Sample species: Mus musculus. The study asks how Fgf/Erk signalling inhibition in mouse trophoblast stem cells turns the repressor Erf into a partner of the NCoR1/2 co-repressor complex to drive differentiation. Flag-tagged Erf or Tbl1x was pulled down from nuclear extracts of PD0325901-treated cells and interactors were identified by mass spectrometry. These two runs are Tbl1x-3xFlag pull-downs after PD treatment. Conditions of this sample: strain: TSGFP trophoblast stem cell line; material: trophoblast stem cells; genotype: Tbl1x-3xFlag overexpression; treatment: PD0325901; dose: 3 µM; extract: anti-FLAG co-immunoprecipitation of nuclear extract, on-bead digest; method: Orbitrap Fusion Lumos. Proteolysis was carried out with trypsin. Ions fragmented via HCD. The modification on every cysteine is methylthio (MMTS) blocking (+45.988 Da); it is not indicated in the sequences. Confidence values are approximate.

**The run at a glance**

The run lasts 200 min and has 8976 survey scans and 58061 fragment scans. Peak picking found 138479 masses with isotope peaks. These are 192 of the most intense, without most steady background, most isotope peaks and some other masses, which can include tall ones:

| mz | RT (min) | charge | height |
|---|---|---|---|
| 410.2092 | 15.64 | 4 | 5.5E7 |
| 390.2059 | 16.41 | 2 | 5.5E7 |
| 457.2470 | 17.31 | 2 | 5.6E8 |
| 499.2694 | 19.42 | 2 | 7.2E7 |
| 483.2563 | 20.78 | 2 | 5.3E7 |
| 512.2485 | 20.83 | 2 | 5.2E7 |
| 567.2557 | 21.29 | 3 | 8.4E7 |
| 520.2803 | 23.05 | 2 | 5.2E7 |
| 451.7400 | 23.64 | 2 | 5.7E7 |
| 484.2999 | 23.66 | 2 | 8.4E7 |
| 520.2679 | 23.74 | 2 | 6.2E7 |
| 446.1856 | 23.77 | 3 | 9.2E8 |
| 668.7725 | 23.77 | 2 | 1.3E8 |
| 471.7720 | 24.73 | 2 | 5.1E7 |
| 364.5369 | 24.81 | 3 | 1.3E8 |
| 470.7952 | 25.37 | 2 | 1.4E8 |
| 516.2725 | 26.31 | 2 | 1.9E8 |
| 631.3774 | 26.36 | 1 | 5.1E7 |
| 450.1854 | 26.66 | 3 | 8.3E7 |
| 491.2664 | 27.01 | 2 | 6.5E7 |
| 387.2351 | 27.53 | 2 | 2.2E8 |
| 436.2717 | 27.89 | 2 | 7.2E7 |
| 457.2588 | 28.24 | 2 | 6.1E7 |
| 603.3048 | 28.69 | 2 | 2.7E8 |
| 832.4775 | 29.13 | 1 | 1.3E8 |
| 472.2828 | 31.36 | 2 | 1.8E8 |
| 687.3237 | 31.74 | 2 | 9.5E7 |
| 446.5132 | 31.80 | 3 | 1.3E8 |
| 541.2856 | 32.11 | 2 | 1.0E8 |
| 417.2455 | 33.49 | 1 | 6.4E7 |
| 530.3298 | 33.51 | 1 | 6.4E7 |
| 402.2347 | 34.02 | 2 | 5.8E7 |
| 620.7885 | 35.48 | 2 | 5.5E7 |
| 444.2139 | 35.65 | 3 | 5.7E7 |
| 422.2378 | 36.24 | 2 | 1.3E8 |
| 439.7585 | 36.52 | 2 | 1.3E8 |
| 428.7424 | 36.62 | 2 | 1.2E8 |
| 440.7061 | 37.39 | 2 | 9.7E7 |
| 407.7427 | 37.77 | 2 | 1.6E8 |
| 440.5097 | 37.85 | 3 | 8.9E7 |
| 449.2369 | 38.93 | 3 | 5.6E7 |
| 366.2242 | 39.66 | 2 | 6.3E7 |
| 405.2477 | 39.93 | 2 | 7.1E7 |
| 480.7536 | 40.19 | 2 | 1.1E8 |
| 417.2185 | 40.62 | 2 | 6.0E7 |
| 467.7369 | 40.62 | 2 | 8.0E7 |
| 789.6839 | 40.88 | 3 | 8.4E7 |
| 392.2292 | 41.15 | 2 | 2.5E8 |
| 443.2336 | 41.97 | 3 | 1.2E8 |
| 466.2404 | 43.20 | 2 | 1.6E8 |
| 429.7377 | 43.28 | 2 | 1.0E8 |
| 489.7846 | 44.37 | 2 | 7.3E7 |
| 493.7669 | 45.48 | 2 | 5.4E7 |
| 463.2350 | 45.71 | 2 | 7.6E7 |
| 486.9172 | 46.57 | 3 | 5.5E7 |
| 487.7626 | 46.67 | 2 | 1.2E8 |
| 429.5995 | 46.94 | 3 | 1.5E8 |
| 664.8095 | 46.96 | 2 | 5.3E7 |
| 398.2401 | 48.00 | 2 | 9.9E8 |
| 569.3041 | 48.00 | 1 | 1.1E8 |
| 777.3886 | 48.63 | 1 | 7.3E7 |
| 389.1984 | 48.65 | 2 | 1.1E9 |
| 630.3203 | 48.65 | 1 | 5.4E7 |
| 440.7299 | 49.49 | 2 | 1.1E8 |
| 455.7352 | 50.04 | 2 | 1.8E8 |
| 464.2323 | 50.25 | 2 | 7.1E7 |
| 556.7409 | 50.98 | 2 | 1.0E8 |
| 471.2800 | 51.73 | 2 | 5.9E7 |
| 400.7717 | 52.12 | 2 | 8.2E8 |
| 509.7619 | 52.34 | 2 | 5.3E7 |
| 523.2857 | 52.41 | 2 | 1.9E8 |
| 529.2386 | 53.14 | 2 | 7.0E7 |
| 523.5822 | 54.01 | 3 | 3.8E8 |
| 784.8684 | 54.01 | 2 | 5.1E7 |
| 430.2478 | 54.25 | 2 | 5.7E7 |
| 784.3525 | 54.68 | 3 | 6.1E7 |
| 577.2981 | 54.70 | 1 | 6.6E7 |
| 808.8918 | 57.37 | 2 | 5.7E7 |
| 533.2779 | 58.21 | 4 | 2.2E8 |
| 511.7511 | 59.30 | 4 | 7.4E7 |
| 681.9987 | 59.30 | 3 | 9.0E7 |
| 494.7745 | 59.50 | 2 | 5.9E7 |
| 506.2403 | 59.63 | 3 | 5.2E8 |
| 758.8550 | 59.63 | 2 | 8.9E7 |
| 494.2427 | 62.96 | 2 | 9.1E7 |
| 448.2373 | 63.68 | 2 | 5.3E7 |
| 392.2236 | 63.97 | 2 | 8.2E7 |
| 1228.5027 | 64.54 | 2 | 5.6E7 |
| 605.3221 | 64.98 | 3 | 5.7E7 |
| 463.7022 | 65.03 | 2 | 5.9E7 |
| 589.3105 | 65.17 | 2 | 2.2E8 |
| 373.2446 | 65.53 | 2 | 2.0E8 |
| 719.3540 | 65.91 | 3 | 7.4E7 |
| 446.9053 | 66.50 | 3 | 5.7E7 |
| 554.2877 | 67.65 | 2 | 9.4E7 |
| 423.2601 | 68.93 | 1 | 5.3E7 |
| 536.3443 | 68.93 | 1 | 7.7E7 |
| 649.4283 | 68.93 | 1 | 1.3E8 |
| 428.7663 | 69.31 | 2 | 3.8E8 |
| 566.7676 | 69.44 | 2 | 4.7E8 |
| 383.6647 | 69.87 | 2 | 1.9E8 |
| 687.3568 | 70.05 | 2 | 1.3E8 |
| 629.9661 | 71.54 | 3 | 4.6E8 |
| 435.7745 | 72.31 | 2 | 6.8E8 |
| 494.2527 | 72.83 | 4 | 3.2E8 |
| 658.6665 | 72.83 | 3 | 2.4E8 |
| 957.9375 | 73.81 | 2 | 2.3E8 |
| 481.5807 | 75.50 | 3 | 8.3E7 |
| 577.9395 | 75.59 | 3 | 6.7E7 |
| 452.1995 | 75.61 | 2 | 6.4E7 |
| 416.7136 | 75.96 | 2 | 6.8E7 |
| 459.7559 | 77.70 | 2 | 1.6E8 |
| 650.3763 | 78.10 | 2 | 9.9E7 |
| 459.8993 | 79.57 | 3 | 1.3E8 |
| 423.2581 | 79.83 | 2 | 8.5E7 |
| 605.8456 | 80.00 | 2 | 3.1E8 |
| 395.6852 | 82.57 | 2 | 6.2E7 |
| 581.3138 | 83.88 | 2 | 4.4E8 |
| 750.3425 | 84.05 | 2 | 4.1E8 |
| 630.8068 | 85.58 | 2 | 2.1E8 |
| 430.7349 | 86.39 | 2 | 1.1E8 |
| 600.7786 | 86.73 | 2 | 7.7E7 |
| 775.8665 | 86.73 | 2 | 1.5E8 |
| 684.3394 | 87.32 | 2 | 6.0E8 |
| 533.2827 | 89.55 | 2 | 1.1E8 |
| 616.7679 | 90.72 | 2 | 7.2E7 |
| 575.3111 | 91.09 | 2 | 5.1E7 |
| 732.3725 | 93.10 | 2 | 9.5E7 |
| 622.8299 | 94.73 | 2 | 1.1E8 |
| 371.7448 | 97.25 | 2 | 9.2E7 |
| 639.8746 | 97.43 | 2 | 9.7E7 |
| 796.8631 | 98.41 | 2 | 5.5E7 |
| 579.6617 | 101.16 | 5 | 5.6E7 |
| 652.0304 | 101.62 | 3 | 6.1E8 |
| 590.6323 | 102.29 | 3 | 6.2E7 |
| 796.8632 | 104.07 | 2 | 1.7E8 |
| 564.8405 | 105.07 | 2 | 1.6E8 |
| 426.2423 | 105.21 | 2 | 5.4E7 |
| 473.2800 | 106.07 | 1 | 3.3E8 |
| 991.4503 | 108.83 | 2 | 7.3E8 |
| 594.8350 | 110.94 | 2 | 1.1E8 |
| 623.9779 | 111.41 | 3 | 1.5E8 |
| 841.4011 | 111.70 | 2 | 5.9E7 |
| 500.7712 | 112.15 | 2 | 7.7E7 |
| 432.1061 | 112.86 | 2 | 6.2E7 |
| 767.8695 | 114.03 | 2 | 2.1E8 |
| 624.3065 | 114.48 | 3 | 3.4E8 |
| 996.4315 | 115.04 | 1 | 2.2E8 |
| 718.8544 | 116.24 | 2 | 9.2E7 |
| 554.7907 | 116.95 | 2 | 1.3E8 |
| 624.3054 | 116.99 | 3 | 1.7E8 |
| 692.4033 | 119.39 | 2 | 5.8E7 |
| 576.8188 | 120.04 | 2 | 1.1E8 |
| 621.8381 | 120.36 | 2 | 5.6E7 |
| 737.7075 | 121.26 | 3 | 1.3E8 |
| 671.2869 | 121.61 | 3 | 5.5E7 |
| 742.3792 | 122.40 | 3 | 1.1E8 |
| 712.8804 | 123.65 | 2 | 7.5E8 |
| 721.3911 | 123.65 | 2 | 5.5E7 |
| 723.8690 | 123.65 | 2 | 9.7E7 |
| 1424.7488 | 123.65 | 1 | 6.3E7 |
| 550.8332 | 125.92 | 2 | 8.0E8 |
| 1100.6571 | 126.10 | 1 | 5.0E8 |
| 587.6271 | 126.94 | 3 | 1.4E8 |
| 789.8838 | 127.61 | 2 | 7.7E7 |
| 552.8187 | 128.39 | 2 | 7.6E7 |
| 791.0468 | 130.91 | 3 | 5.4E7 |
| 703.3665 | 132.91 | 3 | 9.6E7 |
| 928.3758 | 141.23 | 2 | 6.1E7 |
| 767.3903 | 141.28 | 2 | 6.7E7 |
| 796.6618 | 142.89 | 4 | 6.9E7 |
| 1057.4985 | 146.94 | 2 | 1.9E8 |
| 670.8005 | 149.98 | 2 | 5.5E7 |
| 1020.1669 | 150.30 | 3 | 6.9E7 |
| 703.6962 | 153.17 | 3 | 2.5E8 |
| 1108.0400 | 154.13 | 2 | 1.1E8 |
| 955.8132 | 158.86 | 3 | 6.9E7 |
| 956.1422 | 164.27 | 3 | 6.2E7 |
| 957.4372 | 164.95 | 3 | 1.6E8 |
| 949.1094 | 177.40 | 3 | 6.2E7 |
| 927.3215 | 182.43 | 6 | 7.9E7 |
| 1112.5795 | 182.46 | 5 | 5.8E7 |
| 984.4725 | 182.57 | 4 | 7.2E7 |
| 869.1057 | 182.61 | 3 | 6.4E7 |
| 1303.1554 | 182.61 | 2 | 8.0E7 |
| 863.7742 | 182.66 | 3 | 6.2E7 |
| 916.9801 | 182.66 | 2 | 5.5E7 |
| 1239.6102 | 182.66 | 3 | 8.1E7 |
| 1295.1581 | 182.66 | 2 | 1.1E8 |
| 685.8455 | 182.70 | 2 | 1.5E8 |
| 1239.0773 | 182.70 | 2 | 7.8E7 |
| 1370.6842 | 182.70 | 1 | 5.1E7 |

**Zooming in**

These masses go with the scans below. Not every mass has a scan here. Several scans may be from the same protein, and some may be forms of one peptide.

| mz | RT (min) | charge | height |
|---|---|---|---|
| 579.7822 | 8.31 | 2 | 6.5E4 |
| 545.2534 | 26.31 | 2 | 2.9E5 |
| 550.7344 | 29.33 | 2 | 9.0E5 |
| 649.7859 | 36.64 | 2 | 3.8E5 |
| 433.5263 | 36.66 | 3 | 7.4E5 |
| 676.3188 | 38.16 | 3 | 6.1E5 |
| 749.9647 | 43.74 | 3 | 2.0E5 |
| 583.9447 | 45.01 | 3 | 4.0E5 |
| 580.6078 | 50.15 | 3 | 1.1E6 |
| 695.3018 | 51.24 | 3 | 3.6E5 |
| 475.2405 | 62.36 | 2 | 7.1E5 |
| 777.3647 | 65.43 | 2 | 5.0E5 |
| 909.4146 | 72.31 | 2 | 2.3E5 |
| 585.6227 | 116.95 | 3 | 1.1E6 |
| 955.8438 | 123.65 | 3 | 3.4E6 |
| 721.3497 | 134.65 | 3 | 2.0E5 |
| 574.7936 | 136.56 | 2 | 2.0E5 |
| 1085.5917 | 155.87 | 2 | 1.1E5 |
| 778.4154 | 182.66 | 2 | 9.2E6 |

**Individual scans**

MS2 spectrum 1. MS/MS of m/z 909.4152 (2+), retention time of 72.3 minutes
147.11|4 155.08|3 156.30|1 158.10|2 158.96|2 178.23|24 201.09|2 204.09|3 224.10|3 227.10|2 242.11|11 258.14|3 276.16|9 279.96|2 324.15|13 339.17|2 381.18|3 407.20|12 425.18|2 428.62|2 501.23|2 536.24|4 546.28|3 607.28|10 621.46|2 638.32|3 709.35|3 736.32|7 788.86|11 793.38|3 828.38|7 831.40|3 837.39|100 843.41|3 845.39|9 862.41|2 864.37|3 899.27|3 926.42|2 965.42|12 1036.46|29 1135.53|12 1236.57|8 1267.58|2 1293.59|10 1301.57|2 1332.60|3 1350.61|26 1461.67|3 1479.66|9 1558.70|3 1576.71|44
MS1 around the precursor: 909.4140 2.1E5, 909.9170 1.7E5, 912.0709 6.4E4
Best candidate: SGPPEGGTVATQEAEMEK
Conf.: firm, 99%
Other candidates: none
Source protein: Transcription factor 20 (Tcf20, Q9EPQ8)
Assignments: 147.11 y1 +K; 276.16 y2 +E; 407.20 y3 +M; 536.24 y4 +E; 607.28 y5 +A; 736.32 y6 +E; 864.37 y7 +Q; 965.42 y8 +T; 1036.46 y9 +A; 1135.53 y10 +V; 1236.57 y11 +T; 1293.59 y12 +G; 1350.61 y13 +G; 1479.66 y14 +E; 1576.71 y15 +P; 788.86 y15^2; 837.39 y16^2 +P; 242.11 b3 +SGP; 339.17 b4 +P; 258.14 y2-H2O; 1332.60 y13-H2O; 1558.70 y15-H2O; 828.38 y16-H2O^2; 224.10 b3-H2O; 155.08 int(GP); 201.09 int(EA); 227.10 int(PE); 324.15 int(PPE); 381.18 int(GPPE)

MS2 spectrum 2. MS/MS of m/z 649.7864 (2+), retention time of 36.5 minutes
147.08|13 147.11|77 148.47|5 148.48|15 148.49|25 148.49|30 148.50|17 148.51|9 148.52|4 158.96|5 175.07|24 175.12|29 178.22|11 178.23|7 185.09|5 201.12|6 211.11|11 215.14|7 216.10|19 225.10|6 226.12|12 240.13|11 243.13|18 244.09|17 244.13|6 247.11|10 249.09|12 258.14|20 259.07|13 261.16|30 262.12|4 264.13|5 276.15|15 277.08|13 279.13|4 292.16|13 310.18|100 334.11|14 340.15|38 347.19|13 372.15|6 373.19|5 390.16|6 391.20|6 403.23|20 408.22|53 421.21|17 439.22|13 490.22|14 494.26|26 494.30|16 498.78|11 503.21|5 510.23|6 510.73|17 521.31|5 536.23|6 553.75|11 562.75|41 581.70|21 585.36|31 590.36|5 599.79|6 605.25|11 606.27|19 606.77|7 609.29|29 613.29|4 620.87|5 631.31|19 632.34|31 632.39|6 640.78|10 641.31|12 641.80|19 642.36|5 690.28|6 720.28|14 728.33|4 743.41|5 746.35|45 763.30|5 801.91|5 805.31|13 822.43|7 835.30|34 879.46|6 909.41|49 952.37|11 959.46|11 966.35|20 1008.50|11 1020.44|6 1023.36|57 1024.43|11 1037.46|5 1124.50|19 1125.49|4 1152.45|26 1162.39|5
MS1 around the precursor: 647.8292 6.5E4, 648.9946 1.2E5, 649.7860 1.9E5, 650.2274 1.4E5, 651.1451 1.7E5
Best candidate: SSSQYHDFAEK
Conf.: firm, 99%
Other candidates: none
Source protein: Transcription factor 20 (Tcf20, Q9EPQ8)
Assignments: 147.11 y1 +K; 276.15 y2 +E; 347.19 y3 +A; 494.26 y4 +F; 609.29 y5 +D; 746.35 y6 +H; 909.41 y7 +Y; 1037.46 y8 +Q; 1124.50 y9 +S; 562.75 y9^2; 606.27 y10^2 +S; 175.07 b2 +SS; 390.16 b4 +SQ; 690.28 b6 +YH; 805.31 b7 +D; 952.37 b8 +F; 1152.45 b10 +AE; 258.14 y2-H2O; 728.33 y6-H2O; 1020.44 y8-NH3; 510.23 y8-H2O^2; 510.73 y8-NH3^2; 553.75 y9-H2O^2; 244.09 b3-H2O; 372.15 b4-H2O; 503.21 b9-H2O^2; 147.08 a2; 640.78 prec-H2O^2

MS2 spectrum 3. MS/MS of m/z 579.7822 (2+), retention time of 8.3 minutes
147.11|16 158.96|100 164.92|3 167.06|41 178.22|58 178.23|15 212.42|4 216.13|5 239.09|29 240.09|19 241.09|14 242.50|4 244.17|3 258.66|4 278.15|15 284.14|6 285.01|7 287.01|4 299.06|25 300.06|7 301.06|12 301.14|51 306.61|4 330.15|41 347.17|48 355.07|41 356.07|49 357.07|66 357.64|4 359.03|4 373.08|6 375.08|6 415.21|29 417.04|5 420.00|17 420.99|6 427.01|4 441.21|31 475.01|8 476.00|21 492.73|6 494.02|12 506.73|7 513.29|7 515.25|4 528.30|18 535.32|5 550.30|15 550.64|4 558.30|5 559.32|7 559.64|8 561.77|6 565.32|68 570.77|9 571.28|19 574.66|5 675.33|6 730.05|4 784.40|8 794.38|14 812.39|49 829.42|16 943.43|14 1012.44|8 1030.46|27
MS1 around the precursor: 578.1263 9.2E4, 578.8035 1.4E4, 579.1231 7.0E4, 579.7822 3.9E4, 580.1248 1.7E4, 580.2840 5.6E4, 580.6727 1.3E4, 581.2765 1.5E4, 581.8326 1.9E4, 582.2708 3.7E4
Best candidate: KM[Oxidation]AQ[Deamidated]ELYMK
Conf.: fair, 80%
Other candidates: none
Source protein: Eukaryotic translation initiation factor 3 subunit B (Eif3b, Q8JZQ9), if the peptide is right
Assignments: 147.11 y1 +K; 278.15 y2 +M; 441.21 y3 +Y; 812.39 y6 +Q[Deamidated]EL; 1030.46 y8 +M[Oxidation]A; 347.17 b3 +KM[Oxidation]A; 1012.44 b8; 506.73 b8^2; 794.38 y6-H2O; 330.15 b3-NH3; 570.77 prec-H2O^2; 571.28 prec-NH3^2

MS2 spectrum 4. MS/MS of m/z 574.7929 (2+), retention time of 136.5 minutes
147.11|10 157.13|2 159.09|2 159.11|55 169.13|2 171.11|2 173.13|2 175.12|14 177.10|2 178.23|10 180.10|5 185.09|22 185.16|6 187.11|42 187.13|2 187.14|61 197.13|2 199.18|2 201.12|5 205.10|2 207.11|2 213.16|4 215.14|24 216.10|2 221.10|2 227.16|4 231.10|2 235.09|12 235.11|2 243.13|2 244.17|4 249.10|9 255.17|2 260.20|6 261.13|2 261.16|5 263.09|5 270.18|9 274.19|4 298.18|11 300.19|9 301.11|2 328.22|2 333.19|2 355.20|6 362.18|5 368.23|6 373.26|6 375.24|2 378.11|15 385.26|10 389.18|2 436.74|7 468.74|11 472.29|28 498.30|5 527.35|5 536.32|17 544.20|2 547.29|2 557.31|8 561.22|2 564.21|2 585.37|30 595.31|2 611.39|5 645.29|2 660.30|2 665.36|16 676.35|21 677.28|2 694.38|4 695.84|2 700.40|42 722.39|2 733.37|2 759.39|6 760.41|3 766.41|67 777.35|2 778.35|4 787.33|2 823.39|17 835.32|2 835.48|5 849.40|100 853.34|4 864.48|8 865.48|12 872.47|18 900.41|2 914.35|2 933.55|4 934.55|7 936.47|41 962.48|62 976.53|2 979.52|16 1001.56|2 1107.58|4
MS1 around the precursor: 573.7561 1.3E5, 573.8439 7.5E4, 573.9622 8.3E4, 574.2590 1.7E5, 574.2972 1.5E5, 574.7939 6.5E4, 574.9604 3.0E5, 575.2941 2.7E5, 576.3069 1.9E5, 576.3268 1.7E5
Best candidate: SVICDISPLR
Conf.: firm, 99%
Other candidates: none
Source protein: Transcription factor 20 (Tcf20, Q9EPQ8)
Assignments: 175.12 y1 +R; 385.26 y3 +PL; 472.29 y4 +S; 585.37 y5 +I; 700.40 y6 +D; 849.40 y7 +C; 962.48 y8 +I; 187.11 b2 +SV; 300.19 b3 +I; 564.21 b5 +CD; 368.23 y3-NH3; 159.11 a2; 298.18 int(ISP); 378.11 int(ICD)

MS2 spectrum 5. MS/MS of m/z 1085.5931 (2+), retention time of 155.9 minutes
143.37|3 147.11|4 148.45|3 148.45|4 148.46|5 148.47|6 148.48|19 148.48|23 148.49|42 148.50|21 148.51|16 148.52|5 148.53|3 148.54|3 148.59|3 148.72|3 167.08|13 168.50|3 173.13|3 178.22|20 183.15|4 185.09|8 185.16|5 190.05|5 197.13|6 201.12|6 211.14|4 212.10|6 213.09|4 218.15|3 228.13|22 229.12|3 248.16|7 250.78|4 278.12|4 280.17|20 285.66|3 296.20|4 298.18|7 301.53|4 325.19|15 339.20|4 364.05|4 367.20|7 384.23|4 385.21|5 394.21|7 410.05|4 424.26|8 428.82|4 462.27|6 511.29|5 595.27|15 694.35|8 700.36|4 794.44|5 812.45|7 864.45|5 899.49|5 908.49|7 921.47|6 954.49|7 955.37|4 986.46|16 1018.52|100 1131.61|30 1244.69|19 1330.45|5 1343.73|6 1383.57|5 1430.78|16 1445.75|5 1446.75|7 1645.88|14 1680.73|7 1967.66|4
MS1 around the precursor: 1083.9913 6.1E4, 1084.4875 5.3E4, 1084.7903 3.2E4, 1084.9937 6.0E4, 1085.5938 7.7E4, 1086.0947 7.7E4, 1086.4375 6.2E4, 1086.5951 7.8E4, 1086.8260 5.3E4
Best candidate: LNPSLSQSVILPGGLVSMETK
Conf.: firm, 99%
Other candidates: none
Source protein: Transcription factor 20 (Tcf20, Q9EPQ8)
Assignments: 147.11 y1 +K; 248.16 y2 +T; 595.27 y5 +SME; 694.35 y6 +V; 864.45 y8 +GL; 921.47 y9 +G; 1018.52 y10 +P; 1131.61 y11 +L; 1244.69 y12 +I; 1430.78 y14 +SV; 1645.88 y16 +SQ; 228.13 b2 +LN; 325.19 b3 +P; 394.21 b4-H2O; 908.49 b9-H2O; 212.10 int(PGG); 280.17 int(PSL-H2O); 298.18 int(PSL); 385.21 int(PSLS); 424.26 int(PGGLV); 511.29 int(PGGLVS)

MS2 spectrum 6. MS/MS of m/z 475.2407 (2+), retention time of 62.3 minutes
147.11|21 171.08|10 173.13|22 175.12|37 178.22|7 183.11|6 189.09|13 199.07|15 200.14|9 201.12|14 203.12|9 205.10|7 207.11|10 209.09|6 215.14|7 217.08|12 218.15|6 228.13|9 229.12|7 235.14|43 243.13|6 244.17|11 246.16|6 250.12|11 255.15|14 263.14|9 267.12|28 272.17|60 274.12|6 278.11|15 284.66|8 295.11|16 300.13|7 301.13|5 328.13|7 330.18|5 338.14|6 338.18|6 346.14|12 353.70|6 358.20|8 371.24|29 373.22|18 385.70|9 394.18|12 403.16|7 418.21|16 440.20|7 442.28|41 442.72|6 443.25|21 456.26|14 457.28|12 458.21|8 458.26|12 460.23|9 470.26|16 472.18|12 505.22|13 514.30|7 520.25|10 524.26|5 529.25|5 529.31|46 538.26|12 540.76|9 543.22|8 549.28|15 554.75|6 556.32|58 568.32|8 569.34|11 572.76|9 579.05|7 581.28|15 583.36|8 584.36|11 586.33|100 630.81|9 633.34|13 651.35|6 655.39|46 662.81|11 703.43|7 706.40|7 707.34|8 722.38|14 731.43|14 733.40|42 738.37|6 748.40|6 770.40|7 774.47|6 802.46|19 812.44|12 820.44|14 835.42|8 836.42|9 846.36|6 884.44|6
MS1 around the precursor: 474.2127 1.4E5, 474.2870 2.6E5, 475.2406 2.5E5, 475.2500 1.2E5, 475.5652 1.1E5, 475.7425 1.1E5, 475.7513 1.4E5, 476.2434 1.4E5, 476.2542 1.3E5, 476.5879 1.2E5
Best candidate: ESFGSAVPR
Conf.: firm, 99%
Other candidates: none
Source protein: Transcription factor 20 (Tcf20, Q9EPQ8)
Assignments: 175.12 y1 +R; 272.17 y2 +P; 371.24 y3 +V; 442.28 y4 +A; 529.31 y5 +S; 586.33 y6 +G; 733.40 y7 +F; 820.44 y8 +S; 217.08 b2 +ES; 255.15 y2-NH3; 568.32 y6-H2O; 284.66 y6-H2O^2; 358.20 y7-H2O^2; 199.07 b2-H2O; 346.14 b3-H2O; 403.16 b4-H2O; 189.09 a2

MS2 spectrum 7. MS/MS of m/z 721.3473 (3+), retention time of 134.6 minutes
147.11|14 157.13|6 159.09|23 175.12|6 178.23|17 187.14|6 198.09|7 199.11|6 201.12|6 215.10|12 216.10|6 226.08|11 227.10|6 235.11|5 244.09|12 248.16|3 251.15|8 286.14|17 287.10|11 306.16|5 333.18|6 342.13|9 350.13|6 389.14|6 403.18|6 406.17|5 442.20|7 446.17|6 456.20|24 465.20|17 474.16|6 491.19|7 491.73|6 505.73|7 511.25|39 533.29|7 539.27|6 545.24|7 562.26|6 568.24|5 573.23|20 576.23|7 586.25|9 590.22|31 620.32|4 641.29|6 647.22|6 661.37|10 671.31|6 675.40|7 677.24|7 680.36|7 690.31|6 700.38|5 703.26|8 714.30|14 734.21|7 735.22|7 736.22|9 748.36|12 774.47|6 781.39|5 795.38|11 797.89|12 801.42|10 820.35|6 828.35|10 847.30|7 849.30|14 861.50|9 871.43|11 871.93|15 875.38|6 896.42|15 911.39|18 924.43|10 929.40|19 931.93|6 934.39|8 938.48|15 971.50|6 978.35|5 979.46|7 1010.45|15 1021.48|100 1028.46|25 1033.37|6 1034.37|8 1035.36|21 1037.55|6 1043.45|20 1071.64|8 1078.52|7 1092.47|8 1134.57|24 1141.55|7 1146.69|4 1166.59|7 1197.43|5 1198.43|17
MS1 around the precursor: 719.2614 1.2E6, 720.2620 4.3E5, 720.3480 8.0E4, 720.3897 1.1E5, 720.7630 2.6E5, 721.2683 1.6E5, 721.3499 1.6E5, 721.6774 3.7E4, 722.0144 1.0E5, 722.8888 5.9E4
Best candidate: IHCSVQNTVIPEDFSIADK
Conf.: firm, 99%
Other candidates: none
Source protein: Dimethyladenosine transferase (Dimt1, Q9D0D4)
Assignments: 147.11 y1 +K; 333.18 y3 +AD; 533.29 y5 +SI; 680.36 y6 +F; 795.38 y7 +D; 924.43 y8 +E; 1021.48 y9 +P; 511.25 y9^2; 1134.57 y10 +I; 251.15 b2 +IH; 244.09 b4^2 +CS; 586.25 b5 +V; 714.30 b6 +Q; 828.35 b7 +N; 929.40 b8 +T; 465.20 b8^2; 1028.46 b9 +V; 1141.55 b10 +I; 568.24 b5-H2O; 911.39 b8-H2O; 456.20 b8-H2O^2; 1010.45 b9-H2O; 505.73 b9-H2O^2; 342.13 int(PED); 350.13 int(DFS); 576.23 int(PEDFS)
Probable co-eluting peptide: REEEEFNTGPLSVLTQSVK/3 at m/z 721.70, with 675.40 y6; 774.47 y7; 820.35 b6; 861.50 y8; 934.39 b7; 1071.64 y10; 1092.47 b9

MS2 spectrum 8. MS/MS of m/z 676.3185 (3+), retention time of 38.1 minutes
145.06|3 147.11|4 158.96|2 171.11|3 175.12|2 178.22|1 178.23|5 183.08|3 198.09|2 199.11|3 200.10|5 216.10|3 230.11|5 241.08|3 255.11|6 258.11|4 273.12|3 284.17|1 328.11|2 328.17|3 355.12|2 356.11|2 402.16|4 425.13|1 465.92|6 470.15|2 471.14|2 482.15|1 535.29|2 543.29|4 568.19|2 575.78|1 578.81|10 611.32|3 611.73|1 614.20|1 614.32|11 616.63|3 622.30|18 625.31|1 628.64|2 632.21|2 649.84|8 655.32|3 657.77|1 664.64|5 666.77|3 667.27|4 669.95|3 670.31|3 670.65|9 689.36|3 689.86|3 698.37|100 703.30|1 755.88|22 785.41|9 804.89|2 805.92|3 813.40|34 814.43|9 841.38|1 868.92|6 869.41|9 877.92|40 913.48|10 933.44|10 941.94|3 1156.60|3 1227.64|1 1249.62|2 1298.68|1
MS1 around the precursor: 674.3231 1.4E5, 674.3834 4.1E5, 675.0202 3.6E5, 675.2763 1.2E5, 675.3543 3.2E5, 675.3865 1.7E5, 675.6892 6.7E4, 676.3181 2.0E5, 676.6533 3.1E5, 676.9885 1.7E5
Best candidate: GSQEDDPAASQRPPSNSGVK
Conf.: firm, 99%
Other candidates: none
Source protein: Transcription factor 20 (Tcf20, Q9EPQ8)
Assignments: 147.11 y1 +K; 785.41 y8; 535.29 y10^2 +QR; 1156.60 y11 +S; 578.81 y11^2; 1227.64 y12 +A; 614.32 y12^2; 1298.68 y13 +A; 649.84 y13^2; 698.37 y14^2 +P; 755.88 y15^2 +D; 813.40 y16^2 +D; 877.92 y17^2 +E; 941.94 y18^2 +Q; 145.06 b2 +GS; 273.12 b3 +Q; 402.16 b4 +E; 632.21 b6 +DD; 689.36 y14-H2O^2; 689.86 y14-NH3^2; 804.89 y16-NH3^2; 868.92 y17-H2O^2; 869.41 y17-NH3^2; 933.44 y18-NH3^2; 255.11 b3-H2O; 614.20 b6-H2O; 670.31 prec-H2O^3; 670.65 prec-NH3^3; 198.09 int(SQ-H2O); 216.10 int(SQ); 230.11 int(AAS); 258.11 int(QE); 328.11 int(DDP); 611.32 int(PAASQR)

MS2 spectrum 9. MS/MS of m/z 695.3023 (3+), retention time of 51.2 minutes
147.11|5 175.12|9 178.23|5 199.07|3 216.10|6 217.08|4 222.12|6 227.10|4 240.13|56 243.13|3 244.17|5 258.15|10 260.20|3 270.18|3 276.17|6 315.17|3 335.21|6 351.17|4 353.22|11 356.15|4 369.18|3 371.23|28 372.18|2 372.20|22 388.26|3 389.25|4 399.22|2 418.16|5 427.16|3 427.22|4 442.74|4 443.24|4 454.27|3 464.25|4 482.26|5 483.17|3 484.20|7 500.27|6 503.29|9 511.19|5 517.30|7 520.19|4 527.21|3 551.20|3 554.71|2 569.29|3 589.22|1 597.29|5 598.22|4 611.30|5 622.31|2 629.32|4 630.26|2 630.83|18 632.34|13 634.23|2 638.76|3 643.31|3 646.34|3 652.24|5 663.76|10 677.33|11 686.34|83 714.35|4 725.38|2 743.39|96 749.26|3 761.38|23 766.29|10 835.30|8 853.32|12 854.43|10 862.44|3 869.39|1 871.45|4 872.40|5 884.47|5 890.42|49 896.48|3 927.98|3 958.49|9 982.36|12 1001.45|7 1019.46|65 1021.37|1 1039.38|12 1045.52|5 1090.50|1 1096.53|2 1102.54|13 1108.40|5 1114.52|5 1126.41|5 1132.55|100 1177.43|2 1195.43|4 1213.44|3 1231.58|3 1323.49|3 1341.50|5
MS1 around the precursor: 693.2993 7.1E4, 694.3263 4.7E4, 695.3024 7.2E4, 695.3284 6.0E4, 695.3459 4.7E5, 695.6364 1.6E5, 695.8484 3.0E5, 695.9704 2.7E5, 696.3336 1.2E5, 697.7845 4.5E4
Best candidate: KADSCTNSEGSSQPEEQLK
Conf.: firm, 99%
Other candidates: none
Source protein: Transcription factor 20 (Tcf20, Q9EPQ8)
Assignments: 147.11 y1 +K; 260.20 y2 +L; 388.26 y3 +Q; 517.30 y4 +E; 646.34 y5 +E; 743.39 y6 +P; 372.20 y6^2; 871.45 y7 +Q; 958.49 y8 +S; 1045.52 y9 +S; 1102.54 y10 +G; 1231.58 y11 +E; 315.17 b3 +KAD; 551.20 b5 +SC; 652.24 b6 +T; 766.29 b7 +N; 853.32 b8 +S; 427.16 b8^2; 982.36 b9 +E; 1039.38 b10 +G; 520.19 b10^2; 1126.41 b11 +S; 1213.44 b12 +S; 1341.50 b13 +Q; 371.23 y3-NH3; 500.27 y4-NH3; 629.32 y5-NH3; 725.38 y6-H2O; 854.43 y7-NH3; 427.22 y7-H2O^2; 634.23 b6-H2O; 749.26 b7-NH3; 835.30 b8-H2O; 418.16 b8-H2O^2; 483.17 b9-NH3^2; 1021.37 b10-H2O; 511.19 b10-H2O^2; 1108.40 b11-H2O; 554.71 b11-H2O^2; 1195.43 b12-H2O; 598.22 b12-H2O^2; 1323.49 b13-H2O; 356.15 int(PEE); 484.20 int(QPEE); 597.29 int(PEEQL)
Probable co-eluting peptide: EKLEEEENLTR/2 at m/z 695.35, with 175.12 y1; 258.15 b2; 276.17 y2; 389.25 y3; 503.29 y4; 632.34 y5; 761.38 y6; 890.42 y7; 1019.46 y8; 1114.52 b9; 1132.55 y9

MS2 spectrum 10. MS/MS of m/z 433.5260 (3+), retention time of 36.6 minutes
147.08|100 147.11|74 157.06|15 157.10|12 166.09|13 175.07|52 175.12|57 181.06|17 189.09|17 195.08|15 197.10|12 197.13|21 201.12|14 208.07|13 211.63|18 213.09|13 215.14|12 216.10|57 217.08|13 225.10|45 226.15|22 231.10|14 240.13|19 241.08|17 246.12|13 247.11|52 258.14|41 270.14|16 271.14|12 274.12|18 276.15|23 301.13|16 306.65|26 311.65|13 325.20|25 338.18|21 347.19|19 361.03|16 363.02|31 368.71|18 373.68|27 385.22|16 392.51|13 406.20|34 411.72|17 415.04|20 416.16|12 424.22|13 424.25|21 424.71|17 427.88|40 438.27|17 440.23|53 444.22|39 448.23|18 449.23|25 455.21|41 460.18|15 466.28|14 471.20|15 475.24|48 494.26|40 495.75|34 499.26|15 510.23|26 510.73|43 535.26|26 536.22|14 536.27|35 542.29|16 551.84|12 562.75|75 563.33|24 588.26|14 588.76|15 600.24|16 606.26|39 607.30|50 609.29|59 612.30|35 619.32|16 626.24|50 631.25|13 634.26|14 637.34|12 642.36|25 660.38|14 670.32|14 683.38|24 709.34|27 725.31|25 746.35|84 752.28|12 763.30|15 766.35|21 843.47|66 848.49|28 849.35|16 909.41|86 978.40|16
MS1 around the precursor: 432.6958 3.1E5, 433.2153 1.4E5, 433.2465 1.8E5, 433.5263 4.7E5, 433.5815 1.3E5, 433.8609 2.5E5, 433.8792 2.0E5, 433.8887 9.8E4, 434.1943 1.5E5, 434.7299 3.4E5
The same neutral mass as scan 2, at another charge and at about the same time. The peaks in common include that scan's y1, y2, y3, y4, y5, y6, y7 and y9^2.
Best candidate: SSSQYHDFAEK
Conf.: firm, 99%
Other candidates: none
Source protein: Transcription factor 20 (Tcf20, Q9EPQ8)
Assignments: 147.11 y1 +K; 276.15 y2 +E; 347.19 y3 +A; 494.26 y4 +F; 609.29 y5 +D; 746.35 y6 +H; 373.68 y6^2; 909.41 y7 +Y; 455.21 y7^2; 562.75 y9^2 +SQ; 175.07 b2 +SS; 258.14 y2-H2O; 510.23 y8-H2O^2; 510.73 y8-NH3^2; 157.06 b2-H2O; 147.08 a2; 416.16 int(YHD); 471.20 int(HDFA)

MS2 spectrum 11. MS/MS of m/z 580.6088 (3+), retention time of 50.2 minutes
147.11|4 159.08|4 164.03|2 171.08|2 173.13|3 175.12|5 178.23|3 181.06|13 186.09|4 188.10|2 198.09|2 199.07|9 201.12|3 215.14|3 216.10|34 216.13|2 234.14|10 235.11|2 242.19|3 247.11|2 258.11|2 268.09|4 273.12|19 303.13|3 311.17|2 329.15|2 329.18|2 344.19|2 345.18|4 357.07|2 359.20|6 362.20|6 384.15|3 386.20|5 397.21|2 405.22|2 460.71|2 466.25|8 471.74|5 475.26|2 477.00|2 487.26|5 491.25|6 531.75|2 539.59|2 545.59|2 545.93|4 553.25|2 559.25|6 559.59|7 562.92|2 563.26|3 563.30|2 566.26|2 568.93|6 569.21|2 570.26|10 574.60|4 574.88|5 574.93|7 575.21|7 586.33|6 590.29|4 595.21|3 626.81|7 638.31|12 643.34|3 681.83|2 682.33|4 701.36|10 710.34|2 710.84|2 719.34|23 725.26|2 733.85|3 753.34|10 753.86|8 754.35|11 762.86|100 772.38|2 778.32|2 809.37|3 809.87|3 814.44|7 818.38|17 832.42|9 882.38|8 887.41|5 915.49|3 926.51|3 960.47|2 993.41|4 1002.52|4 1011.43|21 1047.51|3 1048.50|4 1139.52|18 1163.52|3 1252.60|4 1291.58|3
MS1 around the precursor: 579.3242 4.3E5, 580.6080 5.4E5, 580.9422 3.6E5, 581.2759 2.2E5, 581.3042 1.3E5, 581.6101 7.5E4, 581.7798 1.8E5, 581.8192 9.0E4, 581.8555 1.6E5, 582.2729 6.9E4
Best candidate: SQSGQIKEEDFEQSK
Conf.: firm, 99%
Other candidates: none
Source protein: Transcription factor 20 (Tcf20, Q9EPQ8)
Assignments: 147.11 y1 +K; 234.14 y2 +S; 362.20 y3 +Q; 491.25 y4 +E; 638.31 y5 +F; 753.34 y6 +D; 882.38 y7 +E; 1011.43 y8 +E; 1139.52 y9 +K; 570.26 y9^2; 1252.60 y10 +I; 626.81 y10^2; 719.34 y12^2 +GQ; 762.86 y13^2 +S; 216.10 b2 +SQ; 303.13 b3 +S; 216.13 y2-H2O; 344.19 y3-H2O; 345.18 y3-NH3; 993.41 y8-H2O; 681.83 y11-H2O^2; 682.33 y11-NH3^2; 710.34 y12-H2O^2; 710.84 y12-NH3^2; 753.86 y13-H2O^2; 754.35 y13-NH3^2; 818.38 y14-NH3^2; 198.09 b2-H2O; 199.07 b2-NH3; 188.10 a2; 574.60 prec-H2O^3; 574.93 prec-NH3^3; 186.09 int(GQ); 242.19 int(IK); 258.11 int(EQ); 273.12 int(QSG); 386.20 int(SGQI)

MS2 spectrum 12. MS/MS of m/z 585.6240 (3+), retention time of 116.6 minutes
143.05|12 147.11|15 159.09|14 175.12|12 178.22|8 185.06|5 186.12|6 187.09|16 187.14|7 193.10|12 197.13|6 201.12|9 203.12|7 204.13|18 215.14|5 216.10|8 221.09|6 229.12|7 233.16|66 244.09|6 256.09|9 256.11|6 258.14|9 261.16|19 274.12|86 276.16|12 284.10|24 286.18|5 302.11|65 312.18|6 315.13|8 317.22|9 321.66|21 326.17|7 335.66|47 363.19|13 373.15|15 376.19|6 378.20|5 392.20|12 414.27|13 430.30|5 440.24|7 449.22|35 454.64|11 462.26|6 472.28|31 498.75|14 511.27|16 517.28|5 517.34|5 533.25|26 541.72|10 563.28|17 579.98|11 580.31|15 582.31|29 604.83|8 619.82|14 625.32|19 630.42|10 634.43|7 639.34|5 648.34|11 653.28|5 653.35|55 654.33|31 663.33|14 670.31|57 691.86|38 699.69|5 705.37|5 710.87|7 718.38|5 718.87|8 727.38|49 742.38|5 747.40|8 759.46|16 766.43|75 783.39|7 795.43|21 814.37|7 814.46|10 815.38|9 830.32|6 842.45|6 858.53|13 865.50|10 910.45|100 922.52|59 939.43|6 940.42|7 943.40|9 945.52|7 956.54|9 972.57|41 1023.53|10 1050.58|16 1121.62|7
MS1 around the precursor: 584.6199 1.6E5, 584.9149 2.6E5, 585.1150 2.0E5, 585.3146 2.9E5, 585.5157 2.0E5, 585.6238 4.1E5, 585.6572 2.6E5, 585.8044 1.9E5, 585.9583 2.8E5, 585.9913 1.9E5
Best candidate: DWASSSAQGVIAAAQHR
Conf.: firm, 99%
Other candidates: none
Source protein: Transcription factor 20 (Tcf20, Q9EPQ8)
Assignments: 175.12 y1 +R; 312.18 y2 +H; 440.24 y3 +Q; 511.27 y4 +A; 582.31 y5 +A; 653.35 y6 +A; 766.43 y7 +I; 865.50 y8 +V; 922.52 y9 +G; 1050.58 y10 +Q; 1121.62 y11 +A; 604.83 y12^2 +S; 648.34 y13^2 +S; 691.86 y14^2 +S; 727.38 y15^2 +A; 302.11 b2 +DW; 373.15 b3 +A; 517.28 y10-NH3^2; 639.34 y13-H2O^2; 718.38 y15-H2O^2; 718.87 y15-NH3^2; 284.10 b2-H2O; 274.12 a2; 159.09 imm(W)
Probable co-eluting peptide: RDFNHINVELSLLGK/3 at m/z 585.66, with 147.11 y1; 204.13 y2; 317.22 y3; 430.30 y4; 517.34 y5; 533.25 b4; 630.42 y6; 670.31 b5; 759.46 y7; 783.39 b6; 858.53 y8; 972.57 y9

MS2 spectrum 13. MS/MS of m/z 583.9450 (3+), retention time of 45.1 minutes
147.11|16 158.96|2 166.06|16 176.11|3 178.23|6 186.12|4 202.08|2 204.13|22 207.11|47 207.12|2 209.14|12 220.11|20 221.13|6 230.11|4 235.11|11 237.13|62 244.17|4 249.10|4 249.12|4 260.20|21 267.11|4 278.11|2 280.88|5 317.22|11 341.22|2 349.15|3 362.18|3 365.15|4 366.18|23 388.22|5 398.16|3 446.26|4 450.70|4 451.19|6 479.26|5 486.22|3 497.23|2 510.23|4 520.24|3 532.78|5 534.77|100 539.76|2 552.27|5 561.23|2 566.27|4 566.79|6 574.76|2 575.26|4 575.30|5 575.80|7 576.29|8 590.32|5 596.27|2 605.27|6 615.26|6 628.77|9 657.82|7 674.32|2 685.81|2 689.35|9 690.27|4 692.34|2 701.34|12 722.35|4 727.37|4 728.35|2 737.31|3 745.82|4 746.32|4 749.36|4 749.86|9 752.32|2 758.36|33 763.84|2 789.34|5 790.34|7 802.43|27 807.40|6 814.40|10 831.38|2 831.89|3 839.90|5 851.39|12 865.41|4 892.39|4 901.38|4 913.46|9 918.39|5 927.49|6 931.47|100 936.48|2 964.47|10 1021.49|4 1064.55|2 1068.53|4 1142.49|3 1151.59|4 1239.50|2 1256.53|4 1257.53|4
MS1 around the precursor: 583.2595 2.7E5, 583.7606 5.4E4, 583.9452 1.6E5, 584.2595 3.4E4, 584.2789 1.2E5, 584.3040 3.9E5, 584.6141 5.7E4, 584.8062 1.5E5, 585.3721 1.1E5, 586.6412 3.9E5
Best candidate: AYNSYSHLSHSQDIK
Conf.: firm, 99%
Other candidates: none
Source protein: Transcription factor 20 (Tcf20, Q9EPQ8)
Assignments: 147.11 y1 +K; 260.20 y2 +I; 590.32 y5 +SQD; 727.37 y6 +H; 814.40 y7 +S; 927.49 y8 +L; 1064.55 y9 +H; 532.78 y9^2; 1151.59 y10 +S; 576.29 y10^2; 657.82 y11^2 +Y; 701.34 y12^2 +S; 758.36 y13^2 +N; 839.90 y14^2 +Y; 235.11 b2 +AY; 349.15 b3 +N; 745.82 b13^2; 692.34 y12-H2O^2; 749.36 y13-H2O^2; 831.38 y14-NH3^2; 737.31 b13-NH3^2; 207.11 a2; 365.15 int(YNS); 746.32 b13^2 isotope; 831.89 y14-NH3^2 isotope
Probable co-eluting peptide: VHELNEEIGK/2 at m/z 584.30, with 204.13 y2; 237.13 b2; 317.22 y3; 366.18 b3; 446.26 y4; 479.26 b4; 575.30 y5; 689.35 y6; 722.35 b6; 802.43 y7; 851.39 b7; 931.47 y8; 964.47 b8; 1021.49 b9; 1068.53 y9

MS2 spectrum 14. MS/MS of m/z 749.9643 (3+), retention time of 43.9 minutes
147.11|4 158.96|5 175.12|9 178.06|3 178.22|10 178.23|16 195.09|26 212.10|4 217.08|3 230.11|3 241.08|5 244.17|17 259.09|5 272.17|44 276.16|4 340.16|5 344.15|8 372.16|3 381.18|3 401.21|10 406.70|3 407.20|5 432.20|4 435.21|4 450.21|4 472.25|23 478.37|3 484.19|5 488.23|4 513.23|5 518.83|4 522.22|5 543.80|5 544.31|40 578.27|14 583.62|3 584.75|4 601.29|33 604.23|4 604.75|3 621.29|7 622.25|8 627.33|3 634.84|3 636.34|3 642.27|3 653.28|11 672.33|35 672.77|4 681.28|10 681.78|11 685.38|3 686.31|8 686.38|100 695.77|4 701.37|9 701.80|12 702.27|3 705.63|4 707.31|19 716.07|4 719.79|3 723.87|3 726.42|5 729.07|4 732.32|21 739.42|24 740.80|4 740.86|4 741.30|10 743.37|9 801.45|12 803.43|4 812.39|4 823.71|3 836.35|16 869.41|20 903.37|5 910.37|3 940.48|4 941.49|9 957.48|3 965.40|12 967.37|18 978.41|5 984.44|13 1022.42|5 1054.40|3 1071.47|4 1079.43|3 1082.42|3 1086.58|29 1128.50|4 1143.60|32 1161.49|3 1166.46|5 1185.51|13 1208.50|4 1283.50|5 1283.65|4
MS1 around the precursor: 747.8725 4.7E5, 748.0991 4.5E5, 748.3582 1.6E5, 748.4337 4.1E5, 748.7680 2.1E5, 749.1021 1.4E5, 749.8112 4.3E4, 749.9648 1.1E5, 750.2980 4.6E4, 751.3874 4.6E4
Best candidate: GHPSAGAEEEGGSDGS[Phospho]AAEAEPR
Conf.: firm, 99%
Other candidates: none
Source protein: Eukaryotic translation initiation factor 3 subunit B (Eif3b, Q8JZQ9)
Assignments: 175.12 y1 +R; 272.17 y2 +P; 401.21 y3 +E; 472.25 y4 +A; 601.29 y5 +E; 672.33 y6 +A; 743.37 y7 +A; 910.37 y8 +S[Phospho]; 1082.42 y10 +DG; 1283.50 y13 +GGS; 195.09 b2 +GH; 450.21 b5 +PSA; 578.27 b7 +GA; 707.31 b8 +E; 836.35 b9 +E; 965.40 b10 +E; 1022.42 b11 +G; 1079.43 b12 +G; 1166.46 b13 +S; 812.39 y8-H3PO4; 406.70 y8-H3PO4^2; 869.41 y9-H3PO4; 435.21 y9-H3PO4^2; 984.44 y10-H3PO4; 1071.47 y11-H3PO4; 1128.50 y12-H3PO4; 1185.51 y13-H3PO4; 978.41 y21-H3PO4^2; 432.20 b5-H2O; 513.23 int(PSAGAE)

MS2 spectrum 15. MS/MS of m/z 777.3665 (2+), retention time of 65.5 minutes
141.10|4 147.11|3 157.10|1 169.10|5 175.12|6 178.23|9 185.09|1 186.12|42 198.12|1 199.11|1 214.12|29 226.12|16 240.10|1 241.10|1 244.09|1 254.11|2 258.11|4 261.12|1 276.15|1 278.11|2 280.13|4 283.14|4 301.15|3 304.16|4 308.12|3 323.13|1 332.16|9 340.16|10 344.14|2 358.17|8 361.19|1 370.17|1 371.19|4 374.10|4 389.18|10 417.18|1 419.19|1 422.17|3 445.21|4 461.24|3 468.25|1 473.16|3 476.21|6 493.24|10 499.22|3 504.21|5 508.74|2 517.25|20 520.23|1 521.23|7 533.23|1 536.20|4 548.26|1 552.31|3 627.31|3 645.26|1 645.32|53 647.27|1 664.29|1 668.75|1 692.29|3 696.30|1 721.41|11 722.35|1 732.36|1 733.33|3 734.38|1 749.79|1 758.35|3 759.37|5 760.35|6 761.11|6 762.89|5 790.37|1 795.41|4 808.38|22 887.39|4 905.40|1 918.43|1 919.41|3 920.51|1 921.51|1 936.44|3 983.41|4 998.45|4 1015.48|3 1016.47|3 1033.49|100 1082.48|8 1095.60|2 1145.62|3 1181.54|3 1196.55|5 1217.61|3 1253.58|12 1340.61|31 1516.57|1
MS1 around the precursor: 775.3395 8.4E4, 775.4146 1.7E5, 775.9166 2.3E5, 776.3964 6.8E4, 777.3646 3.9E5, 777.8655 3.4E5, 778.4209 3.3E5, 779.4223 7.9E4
Best candidate: NVSGYPQYPSGQEK
Conf.: firm, 99%
Other candidates: none
Source protein: Transcription factor 20 (Tcf20, Q9EPQ8)
Assignments: 147.11 y1 +K; 276.15 y2 +E; 461.24 y4 +GQ; 548.26 y5 +S; 645.32 y6 +P; 808.38 y7 +Y; 936.44 y8 +Q; 1033.49 y9 +P; 517.25 y9^2; 1196.55 y10 +Y; 1253.58 y11 +G; 1340.61 y12 +S; 214.12 b2 +NV; 301.15 b3 +S; 358.17 b4 +G; 521.23 b5 +Y; 627.31 y6-H2O; 790.37 y7-H2O; 918.43 y8-H2O; 919.41 y8-NH3; 1015.48 y9-H2O; 1016.47 y9-NH3; 508.74 y9-NH3^2; 283.14 b3-H2O; 340.16 b4-H2O; 504.21 b5-NH3; 186.12 a2; 493.24 a5; 157.10 int(PS-CO); 185.09 int(PS); 198.12 int(PQ-CO); 226.12 int(PQ); 240.10 int(QE-H2O); 258.11 int(QE); 261.12 int(YP); 308.12 int(SGY); 370.17 int(PSGQ); 389.18 int(YPQ); 476.21 int(QYPS); 499.22 int(PSGQE)

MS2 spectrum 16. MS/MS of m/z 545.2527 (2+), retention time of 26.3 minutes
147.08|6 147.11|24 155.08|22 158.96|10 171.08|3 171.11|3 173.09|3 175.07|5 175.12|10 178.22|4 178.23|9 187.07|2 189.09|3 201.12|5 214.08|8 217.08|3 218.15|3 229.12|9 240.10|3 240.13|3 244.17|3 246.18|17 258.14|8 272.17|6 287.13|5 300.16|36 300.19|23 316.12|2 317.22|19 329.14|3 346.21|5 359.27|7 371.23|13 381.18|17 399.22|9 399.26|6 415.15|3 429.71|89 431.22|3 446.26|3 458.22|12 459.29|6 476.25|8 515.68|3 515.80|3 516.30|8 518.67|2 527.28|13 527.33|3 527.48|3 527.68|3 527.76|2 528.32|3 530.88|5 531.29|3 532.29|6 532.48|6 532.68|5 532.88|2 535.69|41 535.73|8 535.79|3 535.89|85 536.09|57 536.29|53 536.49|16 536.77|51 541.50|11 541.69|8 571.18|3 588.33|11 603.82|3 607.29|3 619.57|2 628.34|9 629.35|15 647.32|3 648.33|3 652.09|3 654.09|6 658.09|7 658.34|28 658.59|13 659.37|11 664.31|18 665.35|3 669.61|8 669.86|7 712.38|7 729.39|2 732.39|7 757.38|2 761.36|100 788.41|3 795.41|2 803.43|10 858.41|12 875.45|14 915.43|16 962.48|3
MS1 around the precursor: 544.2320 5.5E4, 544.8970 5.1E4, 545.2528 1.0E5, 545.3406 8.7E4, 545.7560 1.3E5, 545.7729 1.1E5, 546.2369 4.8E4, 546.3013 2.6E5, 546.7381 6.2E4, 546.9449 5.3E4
Best candidate: SSGPPGMSNQK
Conf.: firm, 99%
Other candidates: none
Source protein: Transcription factor 20 (Tcf20, Q9EPQ8)
Assignments: 147.11 y1 +K; 476.25 y4 +SNQ; 607.29 y5 +M; 664.31 y6 +G; 761.36 y7 +P; 381.18 y7^2; 858.41 y8 +P; 429.71 y8^2; 915.43 y9 +G; 458.22 y9^2; 175.07 b2 +SS; 329.14 b4 +GP; 258.14 y2-NH3; 214.08 b3-H2O; 147.08 a2

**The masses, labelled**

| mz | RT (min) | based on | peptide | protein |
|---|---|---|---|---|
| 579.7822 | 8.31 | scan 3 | KM[Oxidation]AQ[Deamidated]ELYMK (uncertain) | Eif3b, if the peptide is right |
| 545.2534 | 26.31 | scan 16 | SSGPPGMSNQK | Tcf20 |
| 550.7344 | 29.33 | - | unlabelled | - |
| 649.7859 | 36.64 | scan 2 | SSSQYHDFAEK | Tcf20 |
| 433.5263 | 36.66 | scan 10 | SSSQYHDFAEK | Tcf20 |
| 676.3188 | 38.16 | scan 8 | GSQEDDPAASQRPPSNSGVK | Tcf20 |
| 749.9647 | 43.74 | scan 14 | GHPSAGAEEEGGSDGS[Phospho]AAEAEPR | Eif3b |
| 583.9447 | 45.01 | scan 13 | AYNSYSHLSHSQDIK | Tcf20 |
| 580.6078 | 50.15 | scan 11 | SQSGQIKEEDFEQSK | Tcf20 |
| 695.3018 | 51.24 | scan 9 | KADSCTNSEGSSQPEEQLK | Tcf20 |
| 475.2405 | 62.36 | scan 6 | ESFGSAVPR | Tcf20 |
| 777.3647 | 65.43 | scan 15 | NVSGYPQYPSGQEK | Tcf20 |
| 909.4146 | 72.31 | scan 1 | SGPPEGGTVATQEAEMEK | Tcf20 |
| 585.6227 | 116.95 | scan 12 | DWASSSAQGVIAAAQHR | Tcf20 |
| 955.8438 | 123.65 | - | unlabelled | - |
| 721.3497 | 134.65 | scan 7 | IHCSVQNTVIPEDFSIADK | Dimt1 |
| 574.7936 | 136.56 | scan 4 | SVICDISPLR | Tcf20 |
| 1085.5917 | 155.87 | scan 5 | LNPSLSQSVILPGGLVSMETK | Tcf20 |
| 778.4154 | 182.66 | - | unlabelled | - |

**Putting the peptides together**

- Scans 1, 2, 4, 5, 6, 8, 9, 10, 11, 12, 13, 15 and 16: 12 peptides of Transcription factor 20 (Tcf20, Q9EPQ8). These scans cover residues 523-541, 655-674, 740-762, 894-903, 929-949, 952-966, 1033-1043, 1127-1143, 1228-1238, 1323-1337 and 1418-1435 of its 1987 residues.